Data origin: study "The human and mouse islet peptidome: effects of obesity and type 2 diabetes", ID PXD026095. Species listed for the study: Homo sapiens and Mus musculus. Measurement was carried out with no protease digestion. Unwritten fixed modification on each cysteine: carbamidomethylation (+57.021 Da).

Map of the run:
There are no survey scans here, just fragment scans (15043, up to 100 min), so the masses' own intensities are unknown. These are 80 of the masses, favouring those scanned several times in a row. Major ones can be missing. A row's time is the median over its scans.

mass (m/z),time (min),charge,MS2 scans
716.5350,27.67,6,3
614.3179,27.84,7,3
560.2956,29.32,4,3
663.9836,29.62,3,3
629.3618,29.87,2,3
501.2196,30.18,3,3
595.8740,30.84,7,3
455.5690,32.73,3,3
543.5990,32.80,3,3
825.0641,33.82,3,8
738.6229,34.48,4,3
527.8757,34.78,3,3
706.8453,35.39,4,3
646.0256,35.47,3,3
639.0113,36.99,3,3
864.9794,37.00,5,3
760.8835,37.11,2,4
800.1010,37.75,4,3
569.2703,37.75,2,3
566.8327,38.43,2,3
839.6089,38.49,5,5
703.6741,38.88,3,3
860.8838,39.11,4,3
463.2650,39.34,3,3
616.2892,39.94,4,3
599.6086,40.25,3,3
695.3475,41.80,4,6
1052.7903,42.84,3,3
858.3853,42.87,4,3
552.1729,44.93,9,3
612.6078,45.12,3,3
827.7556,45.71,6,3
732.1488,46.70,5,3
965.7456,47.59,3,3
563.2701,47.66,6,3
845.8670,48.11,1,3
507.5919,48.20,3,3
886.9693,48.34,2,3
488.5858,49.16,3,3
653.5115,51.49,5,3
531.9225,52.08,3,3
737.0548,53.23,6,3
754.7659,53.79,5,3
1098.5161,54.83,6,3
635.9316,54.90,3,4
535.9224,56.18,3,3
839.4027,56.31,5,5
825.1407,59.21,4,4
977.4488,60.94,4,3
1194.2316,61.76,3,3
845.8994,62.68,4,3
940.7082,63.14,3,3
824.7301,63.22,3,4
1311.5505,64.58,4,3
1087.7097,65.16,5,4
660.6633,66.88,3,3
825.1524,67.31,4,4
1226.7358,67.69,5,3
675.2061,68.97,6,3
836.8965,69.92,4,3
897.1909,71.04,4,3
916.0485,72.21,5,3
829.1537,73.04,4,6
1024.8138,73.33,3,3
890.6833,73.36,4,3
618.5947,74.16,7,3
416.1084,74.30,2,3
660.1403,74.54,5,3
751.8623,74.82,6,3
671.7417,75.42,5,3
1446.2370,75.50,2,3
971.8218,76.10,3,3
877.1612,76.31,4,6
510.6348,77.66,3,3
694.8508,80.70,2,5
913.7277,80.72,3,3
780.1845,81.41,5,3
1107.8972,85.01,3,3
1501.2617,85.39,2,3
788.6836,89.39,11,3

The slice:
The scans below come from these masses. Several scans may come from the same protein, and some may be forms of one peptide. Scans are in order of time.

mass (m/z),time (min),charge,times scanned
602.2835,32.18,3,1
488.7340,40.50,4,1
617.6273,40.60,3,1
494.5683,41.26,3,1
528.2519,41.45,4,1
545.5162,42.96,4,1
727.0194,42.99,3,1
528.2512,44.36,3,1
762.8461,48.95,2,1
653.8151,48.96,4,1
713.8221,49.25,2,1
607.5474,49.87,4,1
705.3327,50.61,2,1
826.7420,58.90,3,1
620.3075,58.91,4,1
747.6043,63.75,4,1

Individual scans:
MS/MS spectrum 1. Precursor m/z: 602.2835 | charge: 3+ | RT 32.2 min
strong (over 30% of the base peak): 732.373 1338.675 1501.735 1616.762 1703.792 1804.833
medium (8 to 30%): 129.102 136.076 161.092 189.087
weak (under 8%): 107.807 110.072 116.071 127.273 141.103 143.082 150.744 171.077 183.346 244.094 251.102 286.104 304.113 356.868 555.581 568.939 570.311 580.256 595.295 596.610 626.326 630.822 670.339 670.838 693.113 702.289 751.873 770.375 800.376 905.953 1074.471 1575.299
Rank 1: TSDYSKYLDSRRAQD - 90%
Matched peaks: imm(Y) 136.076, a2 161.092, b2-H2O 171.077, b2 189.087, y2-H2O 244.094, int. YS 251.102, b3-H2O 286.104, b3 304.113, precursor-NH3^3 596.610, y10^2 626.326, y6 732.373, y13-NH3^2 800.376, y11 1338.675, y12 1501.735, y13 1616.762, y14 1703.792, precursor 1804.833

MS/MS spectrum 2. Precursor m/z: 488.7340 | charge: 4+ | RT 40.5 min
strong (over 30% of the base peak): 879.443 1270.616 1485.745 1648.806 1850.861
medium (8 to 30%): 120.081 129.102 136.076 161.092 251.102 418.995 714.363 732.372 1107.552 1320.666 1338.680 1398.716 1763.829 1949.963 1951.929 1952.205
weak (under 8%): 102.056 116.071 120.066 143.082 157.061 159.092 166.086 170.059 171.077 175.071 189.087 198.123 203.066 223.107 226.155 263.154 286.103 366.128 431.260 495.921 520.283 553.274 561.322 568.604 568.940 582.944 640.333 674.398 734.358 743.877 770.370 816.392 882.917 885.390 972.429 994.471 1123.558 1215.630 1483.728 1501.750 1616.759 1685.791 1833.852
Compared with scan 1, this peptide measures about 147.08 Da heavier. Shared peaks include that scan's b2. Shifted by that mass: scan 1's y6 to 879.443 (y7 here), y11 to 1485.745 (y12 here), y12 to 1648.806 (y13 here), y13 to 1763.829 (y14 here), y14 to 1850.861 (y15 here).
Rank 1: TSDYSKYLDSRRAQDF - 99%
Matched peaks: imm(F) 120.081, imm(Y) 136.076, a2 161.092, y1 166.086, b2-H2O 171.077, int. SD-CO 175.071, b2 189.087, int. SD 203.066, int. YS-CO 223.107, int. YS 251.102, b3-H2O 286.103, int. SDY 366.128, y12^3 495.921, y13-NH3^2 816.392, y7 879.443, y8 994.471, y9 1107.552, y10 1270.616, y11 1398.716, y12 1485.745, y13 1648.806, y14 1763.829, y15-NH3 1833.852, y15 1850.861

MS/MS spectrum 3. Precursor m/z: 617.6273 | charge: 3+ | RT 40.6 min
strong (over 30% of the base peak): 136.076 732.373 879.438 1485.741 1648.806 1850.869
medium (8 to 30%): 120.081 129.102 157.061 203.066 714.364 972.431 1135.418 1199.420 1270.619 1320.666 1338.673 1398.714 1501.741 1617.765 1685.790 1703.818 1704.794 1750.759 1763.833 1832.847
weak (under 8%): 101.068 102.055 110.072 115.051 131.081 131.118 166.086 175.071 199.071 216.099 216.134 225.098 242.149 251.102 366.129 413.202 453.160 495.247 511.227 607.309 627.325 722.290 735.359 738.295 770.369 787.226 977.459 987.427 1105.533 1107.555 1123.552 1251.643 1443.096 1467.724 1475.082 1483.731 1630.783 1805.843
Compared with scan 2, the neutral mass is about 101.05 Da lighter. Shared peaks include scan 2's y1, y7, y9, y10, y11, y12, y13 and y14.
Rank 1: SDYSKYLDSRRAQDF - 99%
Matched peaks: imm(F) 120.081, imm(Y) 136.076, y1 166.086, a2 175.071, b2 203.066, int. SK 216.134, int. YS 251.102, b3 366.129, b4 453.160, y7 879.438, b8 972.431, y9 1107.555, y10 1270.619, y11 1398.714, y12-H2O 1467.724, y12 1485.741, y13-H2O 1630.783, y13 1648.806, b14 1685.790, y14 1763.833, precursor 1850.869

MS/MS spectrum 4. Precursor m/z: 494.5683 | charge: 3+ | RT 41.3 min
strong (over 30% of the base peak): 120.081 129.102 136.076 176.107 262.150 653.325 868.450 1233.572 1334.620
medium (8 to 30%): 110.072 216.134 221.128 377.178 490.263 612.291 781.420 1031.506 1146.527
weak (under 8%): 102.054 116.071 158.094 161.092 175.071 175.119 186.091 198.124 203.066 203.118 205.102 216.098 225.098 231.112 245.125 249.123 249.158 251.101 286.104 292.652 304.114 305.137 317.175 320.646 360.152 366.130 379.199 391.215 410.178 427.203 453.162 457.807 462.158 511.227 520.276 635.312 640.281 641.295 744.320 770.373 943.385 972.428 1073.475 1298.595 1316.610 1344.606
Rank 1: FTSDYSKYLDSR - 99%
Matched peaks: imm(F) 120.081, imm(Y) 136.076, y1-NH3 158.094, int. SD-CO 175.071, y1 175.119, int. SK-H2O 198.124, int. SD 203.066, int. SK 216.134, a2 221.128, b2-H2O 231.112, y2-NH3 245.125, b2 249.123, int. YS 251.101, y2 262.150, int. TSD-H2O 286.104, int. TSD 304.114, y3-NH3 360.152, int. SDY 366.130, y3 377.178, int. YSK 379.199, y6^2 391.215, int. SDYS 453.162, y4 490.263, int. KYLD 520.276, y5-H2O 635.312, y5 653.325, y6 781.420, y7 868.450, y8 1031.506, y10 1233.572, y11-H2O 1316.610, y11 1334.620

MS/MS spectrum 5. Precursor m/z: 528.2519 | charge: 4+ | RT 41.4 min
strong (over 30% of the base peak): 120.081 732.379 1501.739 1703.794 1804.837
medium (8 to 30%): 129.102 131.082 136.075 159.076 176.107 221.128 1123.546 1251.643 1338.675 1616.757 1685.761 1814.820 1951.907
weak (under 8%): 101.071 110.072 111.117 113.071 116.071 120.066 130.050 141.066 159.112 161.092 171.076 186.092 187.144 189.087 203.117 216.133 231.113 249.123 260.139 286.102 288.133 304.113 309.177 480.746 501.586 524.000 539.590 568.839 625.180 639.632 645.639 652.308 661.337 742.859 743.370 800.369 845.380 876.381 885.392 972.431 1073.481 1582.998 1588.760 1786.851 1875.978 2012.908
Compared with scan 1, the neutral mass is about 305.15 Da heavier. Recurring here: scan 1's y6, y11, y12, y13 and y14.
Rank 1: GTFTSDYSKYLDSRRAQD - 99%
Matched peaks: imm(Q) 101.071, imm(F) 120.081, a2 131.082, imm(Y) 136.075, b2-H2O 141.066, b2 159.076, int. TS-CO 161.092, int. TS-H2O 171.076, int. TS 189.087, int. SK 216.133, int. TF-CO 221.128, int. TF-H2O 231.113, int. TF 249.123, int. TSD-H2O 286.102, b3-H2O 288.133, int. TSD 304.113, y8^2 480.746, y13^3 539.590, y6 732.379, y12-NH3^2 742.859, y13-NH3^2 800.369, y9 1123.546, y10 1251.643, y11 1338.675, y12 1501.739, y13 1616.757, y14 1703.794, y15 1804.837, y16 1951.907

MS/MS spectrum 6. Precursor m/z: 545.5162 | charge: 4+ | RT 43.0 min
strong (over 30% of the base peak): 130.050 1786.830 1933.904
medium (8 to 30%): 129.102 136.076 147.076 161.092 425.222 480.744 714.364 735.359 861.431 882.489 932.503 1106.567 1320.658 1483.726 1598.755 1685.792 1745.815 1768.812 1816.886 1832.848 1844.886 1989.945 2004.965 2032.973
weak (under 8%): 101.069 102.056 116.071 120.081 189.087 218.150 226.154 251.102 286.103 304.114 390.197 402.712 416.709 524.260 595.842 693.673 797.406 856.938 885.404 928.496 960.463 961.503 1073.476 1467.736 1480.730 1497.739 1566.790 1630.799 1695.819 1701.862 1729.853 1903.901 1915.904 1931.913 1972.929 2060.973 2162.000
Relative to scan 2, the neutral mass is about 227.13 Da heavier. Shared peaks include scan 2's b2. Moved by the same mass: that scan's y7 to 1106.567 (y9 here), y10 to 1497.739 (y12 here).
Rank 1: TSDYSKYLDSRRAQDFVQ - 90%
Matched peaks: imm(Q) 101.069, imm(F) 120.081, y1-NH3 130.050, imm(Y) 136.076, y1 147.076, a2 161.092, b2 189.087, int. YS 251.102, b3-H2O 286.103, b3 304.114, y14^2 856.938, b15-NH3^2 885.404, b9 1073.476, y9 1106.567, y12-NH3 1480.730, y12 1497.739, b15-H2O 1768.812, b15 1786.830, b16-H2O 1915.904, b16 1933.904, a17 2004.965, b17 2032.973, y17-NH3 2060.973

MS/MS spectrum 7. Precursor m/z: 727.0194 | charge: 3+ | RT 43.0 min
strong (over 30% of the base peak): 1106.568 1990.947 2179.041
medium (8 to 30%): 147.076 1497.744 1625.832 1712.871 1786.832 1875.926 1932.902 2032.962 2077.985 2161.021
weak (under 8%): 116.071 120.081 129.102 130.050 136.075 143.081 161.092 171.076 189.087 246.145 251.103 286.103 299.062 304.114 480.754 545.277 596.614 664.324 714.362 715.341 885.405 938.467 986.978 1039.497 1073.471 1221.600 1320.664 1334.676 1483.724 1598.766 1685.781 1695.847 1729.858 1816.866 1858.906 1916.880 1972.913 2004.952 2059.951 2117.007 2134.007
Same neutral mass as scan 6, at another charge and at about the same time. The peaks in common include that scan's b2, b3, b9, b15, b17, y1, y9 and y12.
Rank 1: TSDYSKYLDSRRAQDFVQ - 99%
Matched peaks: imm(F) 120.081, y1-NH3 130.050, imm(Y) 136.075, y1 147.076, a2 161.092, b2-H2O 171.076, b2 189.087, y2 246.145, int. YS 251.103, b3-H2O 286.103, b3 304.114, y9-NH3^2 545.277, y16^3 664.324, b15-NH3^2 885.405, y15^2 938.467, y16-H2O^2 986.978, y17^2 1039.497, b9 1073.471, y9 1106.568, y10 1221.600, y11 1334.676, y12 1497.744, y13 1625.832, y14-NH3 1695.847, y14 1712.871, b15 1786.832, y15-NH3 1858.906, y15 1875.926, b16-NH3 1916.880, y16 1990.947, b17 2032.962, y17-H2O 2059.951, y17 2077.985, precursor 2179.041

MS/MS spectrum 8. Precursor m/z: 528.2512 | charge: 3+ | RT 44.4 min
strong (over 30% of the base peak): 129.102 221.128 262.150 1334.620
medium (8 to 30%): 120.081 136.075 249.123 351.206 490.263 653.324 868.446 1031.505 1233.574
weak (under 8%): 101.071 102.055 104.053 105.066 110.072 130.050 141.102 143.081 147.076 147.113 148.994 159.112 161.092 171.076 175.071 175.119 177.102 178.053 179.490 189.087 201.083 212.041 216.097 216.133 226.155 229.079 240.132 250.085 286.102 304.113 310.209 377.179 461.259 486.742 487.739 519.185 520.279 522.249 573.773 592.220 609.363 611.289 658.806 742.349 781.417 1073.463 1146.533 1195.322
Relative to scan 4, the neutral mass is about 101.05 Da heavier. The peaks in common include that scan's y3, y4, y5, y6, y7, y8, y10 and y11.
Rank 1: TFTSDYSKYLDSR - 99%
Matched peaks: imm(F) 120.081, imm(Y) 136.075, int. TS-CO 161.092, int. TS-H2O 171.076, y1 175.119, int. TS 189.087, int. SK 216.133, a2 221.128, b2 249.123, y2 262.150, int. TSD-H2O 286.102, int. TSD 304.113, y3 377.179, y4 490.263, int. KYLD 520.279, precursor-H2O^3 522.249, y9^2 573.773, y5 653.324, y11-H2O^2 658.806, y6 781.417, y7 868.446, y8 1031.505, y9 1146.533, y10 1233.574, y11 1334.620

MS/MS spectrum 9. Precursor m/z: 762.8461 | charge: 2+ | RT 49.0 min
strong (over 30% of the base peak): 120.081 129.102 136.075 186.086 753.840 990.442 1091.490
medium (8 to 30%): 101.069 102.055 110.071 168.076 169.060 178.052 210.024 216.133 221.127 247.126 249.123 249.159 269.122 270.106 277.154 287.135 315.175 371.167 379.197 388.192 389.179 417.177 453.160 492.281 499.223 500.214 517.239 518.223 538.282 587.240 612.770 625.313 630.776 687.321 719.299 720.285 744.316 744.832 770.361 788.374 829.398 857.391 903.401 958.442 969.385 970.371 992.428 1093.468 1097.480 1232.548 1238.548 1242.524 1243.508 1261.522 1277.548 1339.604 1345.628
Rank 1: QGTFTSDYSKYLD - 99%
Matched peaks: a1 101.069, imm(F) 120.081, imm(Y) 136.075, b2-H2O 168.076, b2-NH3 169.060, b2 186.086, int. SK 216.133, int. TF-CO 221.127, y2 247.126, int. TF 249.123, int. YL-CO 249.159, b3-H2O 269.122, b3-NH3 270.106, int. YL 277.154, b3 287.135, int. YSK 379.197, b4-NH3 417.177, int. SDYS 453.160, int. SKYL 492.281, b5-H2O 517.239, b5-NH3 518.223, y4 538.282, y5 625.313, b11-H2O^2 630.776, b12-H2O^2 687.321, b7-H2O 719.299, b7-NH3 720.285, precursor-H2O^2 753.840, y6-H2O 770.361, y6 788.374, y7 903.401, b9-H2O 969.385, b9-NH3 970.371, y8 990.442, y9 1091.490, b10-H2O 1097.480, y10 1238.548, b11-NH3 1261.522, y11 1339.604

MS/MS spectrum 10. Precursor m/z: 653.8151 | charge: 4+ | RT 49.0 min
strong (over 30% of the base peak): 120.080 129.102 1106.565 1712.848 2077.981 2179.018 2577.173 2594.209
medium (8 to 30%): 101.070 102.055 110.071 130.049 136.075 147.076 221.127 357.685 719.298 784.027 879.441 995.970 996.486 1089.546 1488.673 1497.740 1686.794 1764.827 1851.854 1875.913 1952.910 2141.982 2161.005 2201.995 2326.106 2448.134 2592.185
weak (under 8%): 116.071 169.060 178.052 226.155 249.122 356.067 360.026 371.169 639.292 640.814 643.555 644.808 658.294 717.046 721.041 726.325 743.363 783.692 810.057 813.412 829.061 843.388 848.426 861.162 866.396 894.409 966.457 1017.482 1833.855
Relative to scan 7, this peptide measures about 433.19 Da heavier. Recurring here: that scan's y1, y9, y12, y14, y15 and y17.
Rank 1: QGTFTSDYSKYLDSRRAQDFVQ - 90%
Matched peaks: a1 101.070, imm(F) 120.080, y1-NH3 130.049, imm(Y) 136.075, y1 147.076, b2-NH3 169.060, int. TF-CO 221.127, int. TF 249.122, b7-H2O 719.298, y13^2 813.412, y14-NH3^2 848.426, b15-H2O^2 866.396, y16^2 995.970, y9-NH3 1089.546, y9 1106.565, b13-H2O 1488.673, y12 1497.740, y14 1712.848, y15 1875.913, y17 2077.981, y18-H2O 2161.005, y18 2179.018, b19-H2O 2201.995, y19 2326.106, b21-H2O 2448.134

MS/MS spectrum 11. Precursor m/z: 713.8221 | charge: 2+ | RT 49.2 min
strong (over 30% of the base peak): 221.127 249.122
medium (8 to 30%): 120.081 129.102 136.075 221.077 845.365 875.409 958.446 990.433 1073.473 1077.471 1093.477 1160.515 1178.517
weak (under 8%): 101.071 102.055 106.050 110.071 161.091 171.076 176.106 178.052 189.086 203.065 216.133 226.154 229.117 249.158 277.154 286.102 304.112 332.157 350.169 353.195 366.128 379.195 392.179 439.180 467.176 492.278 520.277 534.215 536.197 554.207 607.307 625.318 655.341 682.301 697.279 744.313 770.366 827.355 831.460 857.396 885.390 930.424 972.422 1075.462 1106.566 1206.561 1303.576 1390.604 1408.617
Relative to scan 8, this peptide measures about 156.10 Da lighter. The peaks in common include that scan's b2. Shifted by that mass: scan 8's y2 to 106.050 (y1 here), y3 to 221.077 (y2 here), y6 to 625.318 (y5 here), y8 to 875.409 (y7 here), y9 to 990.433 (y8 here).
Rank 1: TFTSDYSKYLDS - 99%
Matched peaks: y1 106.050, imm(F) 120.081, imm(Y) 136.075, int. TS-CO 161.091, int. TS-H2O 171.076, int. TS 189.086, y2-H2O 203.065, int. SK 216.133, y2 221.077, a2 221.127, int. LD 229.117, b2 249.122, int. YL-CO 249.158, int. YL 277.154, int. TSD-H2O 286.102, int. TSD 304.112, b3-H2O 332.157, b3 350.169, int. SDY 366.128, int. YSK 379.195, int. YLD 392.179, int. TSDY 467.176, int. SKYL 492.278, int. KYLD 520.277, b5-H2O 534.215, y5-H2O 607.307, y5 625.318, b6-H2O 697.279, y7-H2O 857.396, y7 875.409, b8 930.424, y8-H2O 972.422, y8 990.433, b9-H2O 1075.462, y9 1077.471, b9 1093.477, y10-H2O 1160.515, y10 1178.517, b10 1206.561, b11-H2O 1303.576

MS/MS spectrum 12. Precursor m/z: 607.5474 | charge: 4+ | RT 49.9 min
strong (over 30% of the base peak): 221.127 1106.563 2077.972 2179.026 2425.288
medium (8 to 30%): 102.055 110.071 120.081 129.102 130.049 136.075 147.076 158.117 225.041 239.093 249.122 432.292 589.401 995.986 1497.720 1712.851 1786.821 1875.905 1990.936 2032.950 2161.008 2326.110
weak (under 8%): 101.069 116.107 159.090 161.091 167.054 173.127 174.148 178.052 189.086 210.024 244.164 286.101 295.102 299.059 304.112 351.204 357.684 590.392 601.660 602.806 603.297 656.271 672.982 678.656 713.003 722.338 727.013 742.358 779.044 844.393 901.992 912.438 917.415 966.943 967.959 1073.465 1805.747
Against scan 10, this peptide measures about 185.07 Da lighter. Recurring here: that scan's y9, y12, y14, y15, y16^2, y17, y18 and y19.
Rank 1: TFTSDYSKYLDSRRAQDFVQ - 90%
Matched peaks: imm(Q) 101.069, imm(F) 120.081, y1-NH3 130.049, imm(Y) 136.075, y1 147.076, int. TS-CO 161.091, int. TS 189.086, a2 221.127, b2 249.122, int. TSD-H2O 286.101, int. TSD 304.112, precursor-NH3^4 603.297, y18^3 727.013, y16^2 995.986, y9 1106.563, y12 1497.720, y14 1712.851, y15 1875.905, y16 1990.936, y17 2077.972, y18-H2O 2161.008, y18 2179.026, y19 2326.110

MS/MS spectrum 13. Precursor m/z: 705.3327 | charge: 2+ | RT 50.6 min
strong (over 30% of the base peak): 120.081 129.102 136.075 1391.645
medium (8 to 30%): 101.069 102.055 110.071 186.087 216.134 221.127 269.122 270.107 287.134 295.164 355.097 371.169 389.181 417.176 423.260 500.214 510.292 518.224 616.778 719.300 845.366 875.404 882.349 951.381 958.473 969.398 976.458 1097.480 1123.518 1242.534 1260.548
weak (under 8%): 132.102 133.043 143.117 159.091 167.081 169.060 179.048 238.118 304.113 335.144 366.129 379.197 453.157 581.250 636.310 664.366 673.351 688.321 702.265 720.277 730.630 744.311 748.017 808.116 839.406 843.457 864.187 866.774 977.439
Compared with scan 9, the neutral mass is about 115.03 Da lighter. Recurring here: scan 9's b2 and b3. Shifted by that mass: that scan's y2 to 132.102 (y1 here), y4 to 423.260 (y3 here), y5 to 510.292 (y4 here), y6 to 673.351 (y5 here), y8 to 875.404 (y7 here).
Rank 1: QGTFTSDYSKYL - 99%
Matched peaks: a1 101.069, imm(F) 120.081, y1 132.102, imm(Y) 136.075, b2-NH3 169.060, b2 186.087, int. SK 216.134, b3-H2O 269.122, b3-NH3 270.107, b3 287.134, y2 295.164, int. TSD 304.113, int. SDY 366.129, int. YSK 379.197, b4-NH3 417.176, y3 423.260, int. SDYS 453.157, y4 510.292, b5-NH3 518.224, y5 673.351, b7-H2O 719.300, b7-NH3 720.277, y7 875.404, b8-H2O 882.349, b9-H2O 969.398, y8 976.458, b10-H2O 1097.480, y9 1123.518, b11-H2O 1260.548

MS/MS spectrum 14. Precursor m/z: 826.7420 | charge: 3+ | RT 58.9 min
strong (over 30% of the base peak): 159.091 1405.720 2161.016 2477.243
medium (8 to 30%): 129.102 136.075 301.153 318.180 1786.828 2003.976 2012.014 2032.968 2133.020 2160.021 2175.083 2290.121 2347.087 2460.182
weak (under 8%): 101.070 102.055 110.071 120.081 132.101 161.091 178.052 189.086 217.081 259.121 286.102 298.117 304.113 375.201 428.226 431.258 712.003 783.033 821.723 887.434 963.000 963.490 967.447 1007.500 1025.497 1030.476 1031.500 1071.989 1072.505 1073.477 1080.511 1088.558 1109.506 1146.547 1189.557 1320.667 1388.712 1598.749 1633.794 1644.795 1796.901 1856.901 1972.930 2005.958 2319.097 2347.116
Relative to scan 7, this peptide measures about 299.17 Da heavier. Recurring here: that scan's b2, b3, b9, b15 and b17. Moved by the same mass: scan 7's y9 to 1405.720 (y11 here), y12 to 1796.901 (y14 here), y14 to 2012.014 (y16 here), y15 to 2175.083 (y17 here), y16 to 2290.121 (y18 here).
Rank 1: TSDYSKYLDSRRAQDFVQWL - 99%
Matched peaks: imm(Q) 101.070, imm(F) 120.081, y1 132.101, imm(Y) 136.075, imm(W) 159.091, a2 161.091, b2 189.086, b3-H2O 286.102, b3 304.113, y2 318.180, int. FVQ 375.201, y3-H2O 428.226, y15^2 963.000, b16^2 967.447, b18-NH3^2 1072.505, b9 1073.477, y11-NH3 1388.712, y11 1405.720, b15 1786.828, y14 1796.901, y16 2012.014, b17 2032.968, a18 2133.020, b18 2161.016, y17 2175.083, y18 2290.121, a19 2319.097, b19 2347.116

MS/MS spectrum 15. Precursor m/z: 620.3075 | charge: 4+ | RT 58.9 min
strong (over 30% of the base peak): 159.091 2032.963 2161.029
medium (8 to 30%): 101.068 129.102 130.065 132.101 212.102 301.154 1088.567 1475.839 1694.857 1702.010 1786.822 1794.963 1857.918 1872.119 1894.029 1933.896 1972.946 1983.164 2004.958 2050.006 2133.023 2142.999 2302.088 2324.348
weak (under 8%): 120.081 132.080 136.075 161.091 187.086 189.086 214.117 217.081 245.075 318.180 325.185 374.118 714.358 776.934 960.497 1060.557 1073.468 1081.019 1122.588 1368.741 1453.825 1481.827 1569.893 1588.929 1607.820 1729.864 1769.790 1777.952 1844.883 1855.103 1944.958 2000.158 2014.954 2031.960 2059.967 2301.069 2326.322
The same neutral mass as scan 14, in a different charge state and at about the same time. Shared peaks include that scan's b2, b9, b15, b17, b18, y1 and y2.
Rank 1: TSDYSKYLDSRRAQDFVQWL - 90%
Matched peaks: imm(F) 120.081, y1 132.101, imm(Y) 136.075, imm(W) 159.091, a2 161.091, b2 189.086, y2 318.180, b9 1073.468, b18^2 1081.019, b15-NH3 1769.790, b15 1786.822, b16 1933.896, a17 2004.958, b17-H2O 2014.954, b17 2032.963, a18 2133.023, b18-H2O 2142.999, b18 2161.029

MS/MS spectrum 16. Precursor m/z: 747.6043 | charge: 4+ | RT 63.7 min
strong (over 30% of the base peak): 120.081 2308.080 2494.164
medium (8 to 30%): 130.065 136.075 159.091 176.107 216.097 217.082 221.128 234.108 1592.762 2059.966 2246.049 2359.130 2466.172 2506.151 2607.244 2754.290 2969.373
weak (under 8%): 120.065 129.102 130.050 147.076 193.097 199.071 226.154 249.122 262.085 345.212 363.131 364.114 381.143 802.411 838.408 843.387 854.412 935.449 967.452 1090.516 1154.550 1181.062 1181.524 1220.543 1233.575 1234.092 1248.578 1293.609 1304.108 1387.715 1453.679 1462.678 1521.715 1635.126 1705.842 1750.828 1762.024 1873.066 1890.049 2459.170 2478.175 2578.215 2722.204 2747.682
Rank 1: FTSDYSKYLDSRRAQDFVQWLM(ox)NT - 90%
Matched peaks: y1 120.065, imm(F) 120.081, imm(Y) 136.075, imm(W) 159.091, y2-H2O 216.097, y2-NH3 217.082, a2 221.128, y2 234.108, b2 249.122, int. M(ox)N 262.085, y3-H2O 363.131, y3-NH3 364.114, y3 381.143, b16^2 967.452, b18^2 1090.516, b19^2 1154.550, b10 1220.543, y14-NH3 1750.828, b19 2308.080, a20 2466.172, b20 2494.164, b21 2607.244, b22 2754.290

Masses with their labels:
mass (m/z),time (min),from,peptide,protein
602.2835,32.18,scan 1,TSDYSKYLDSRRAQD,GCG
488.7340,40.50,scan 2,TSDYSKYLDSRRAQDF,GCG
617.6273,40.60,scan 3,SDYSKYLDSRRAQDF,GCG
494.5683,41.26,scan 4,FTSDYSKYLDSR,GCG
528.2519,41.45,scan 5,GTFTSDYSKYLDSRRAQD,GCG
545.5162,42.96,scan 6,TSDYSKYLDSRRAQDFVQ,GCG
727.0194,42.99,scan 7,TSDYSKYLDSRRAQDFVQ,GCG
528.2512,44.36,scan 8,TFTSDYSKYLDSR,GCG
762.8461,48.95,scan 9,QGTFTSDYSKYLD,GCG
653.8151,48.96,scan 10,QGTFTSDYSKYLDSRRAQDFVQ,GCG
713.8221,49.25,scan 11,TFTSDYSKYLDS,GCG
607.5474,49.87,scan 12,TFTSDYSKYLDSRRAQDFVQ,GCG
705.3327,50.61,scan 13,QGTFTSDYSKYL,GCG
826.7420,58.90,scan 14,TSDYSKYLDSRRAQDFVQWL,GCG
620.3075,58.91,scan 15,TSDYSKYLDSRRAQDFVQWL,GCG
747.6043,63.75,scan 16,FTSDYSKYLDSRRAQDFVQWLM(ox)NT,GCG

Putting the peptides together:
- Scans 1, 2, 3, 4, 5, 6, 7, 8, 9, 10, 11, 12, 13, 14, 15 and 16: 14 peptides of Pro-glucagon (GCG, P01275, Homo sapiens). These scans cover residues 55-81 of its 180 residues.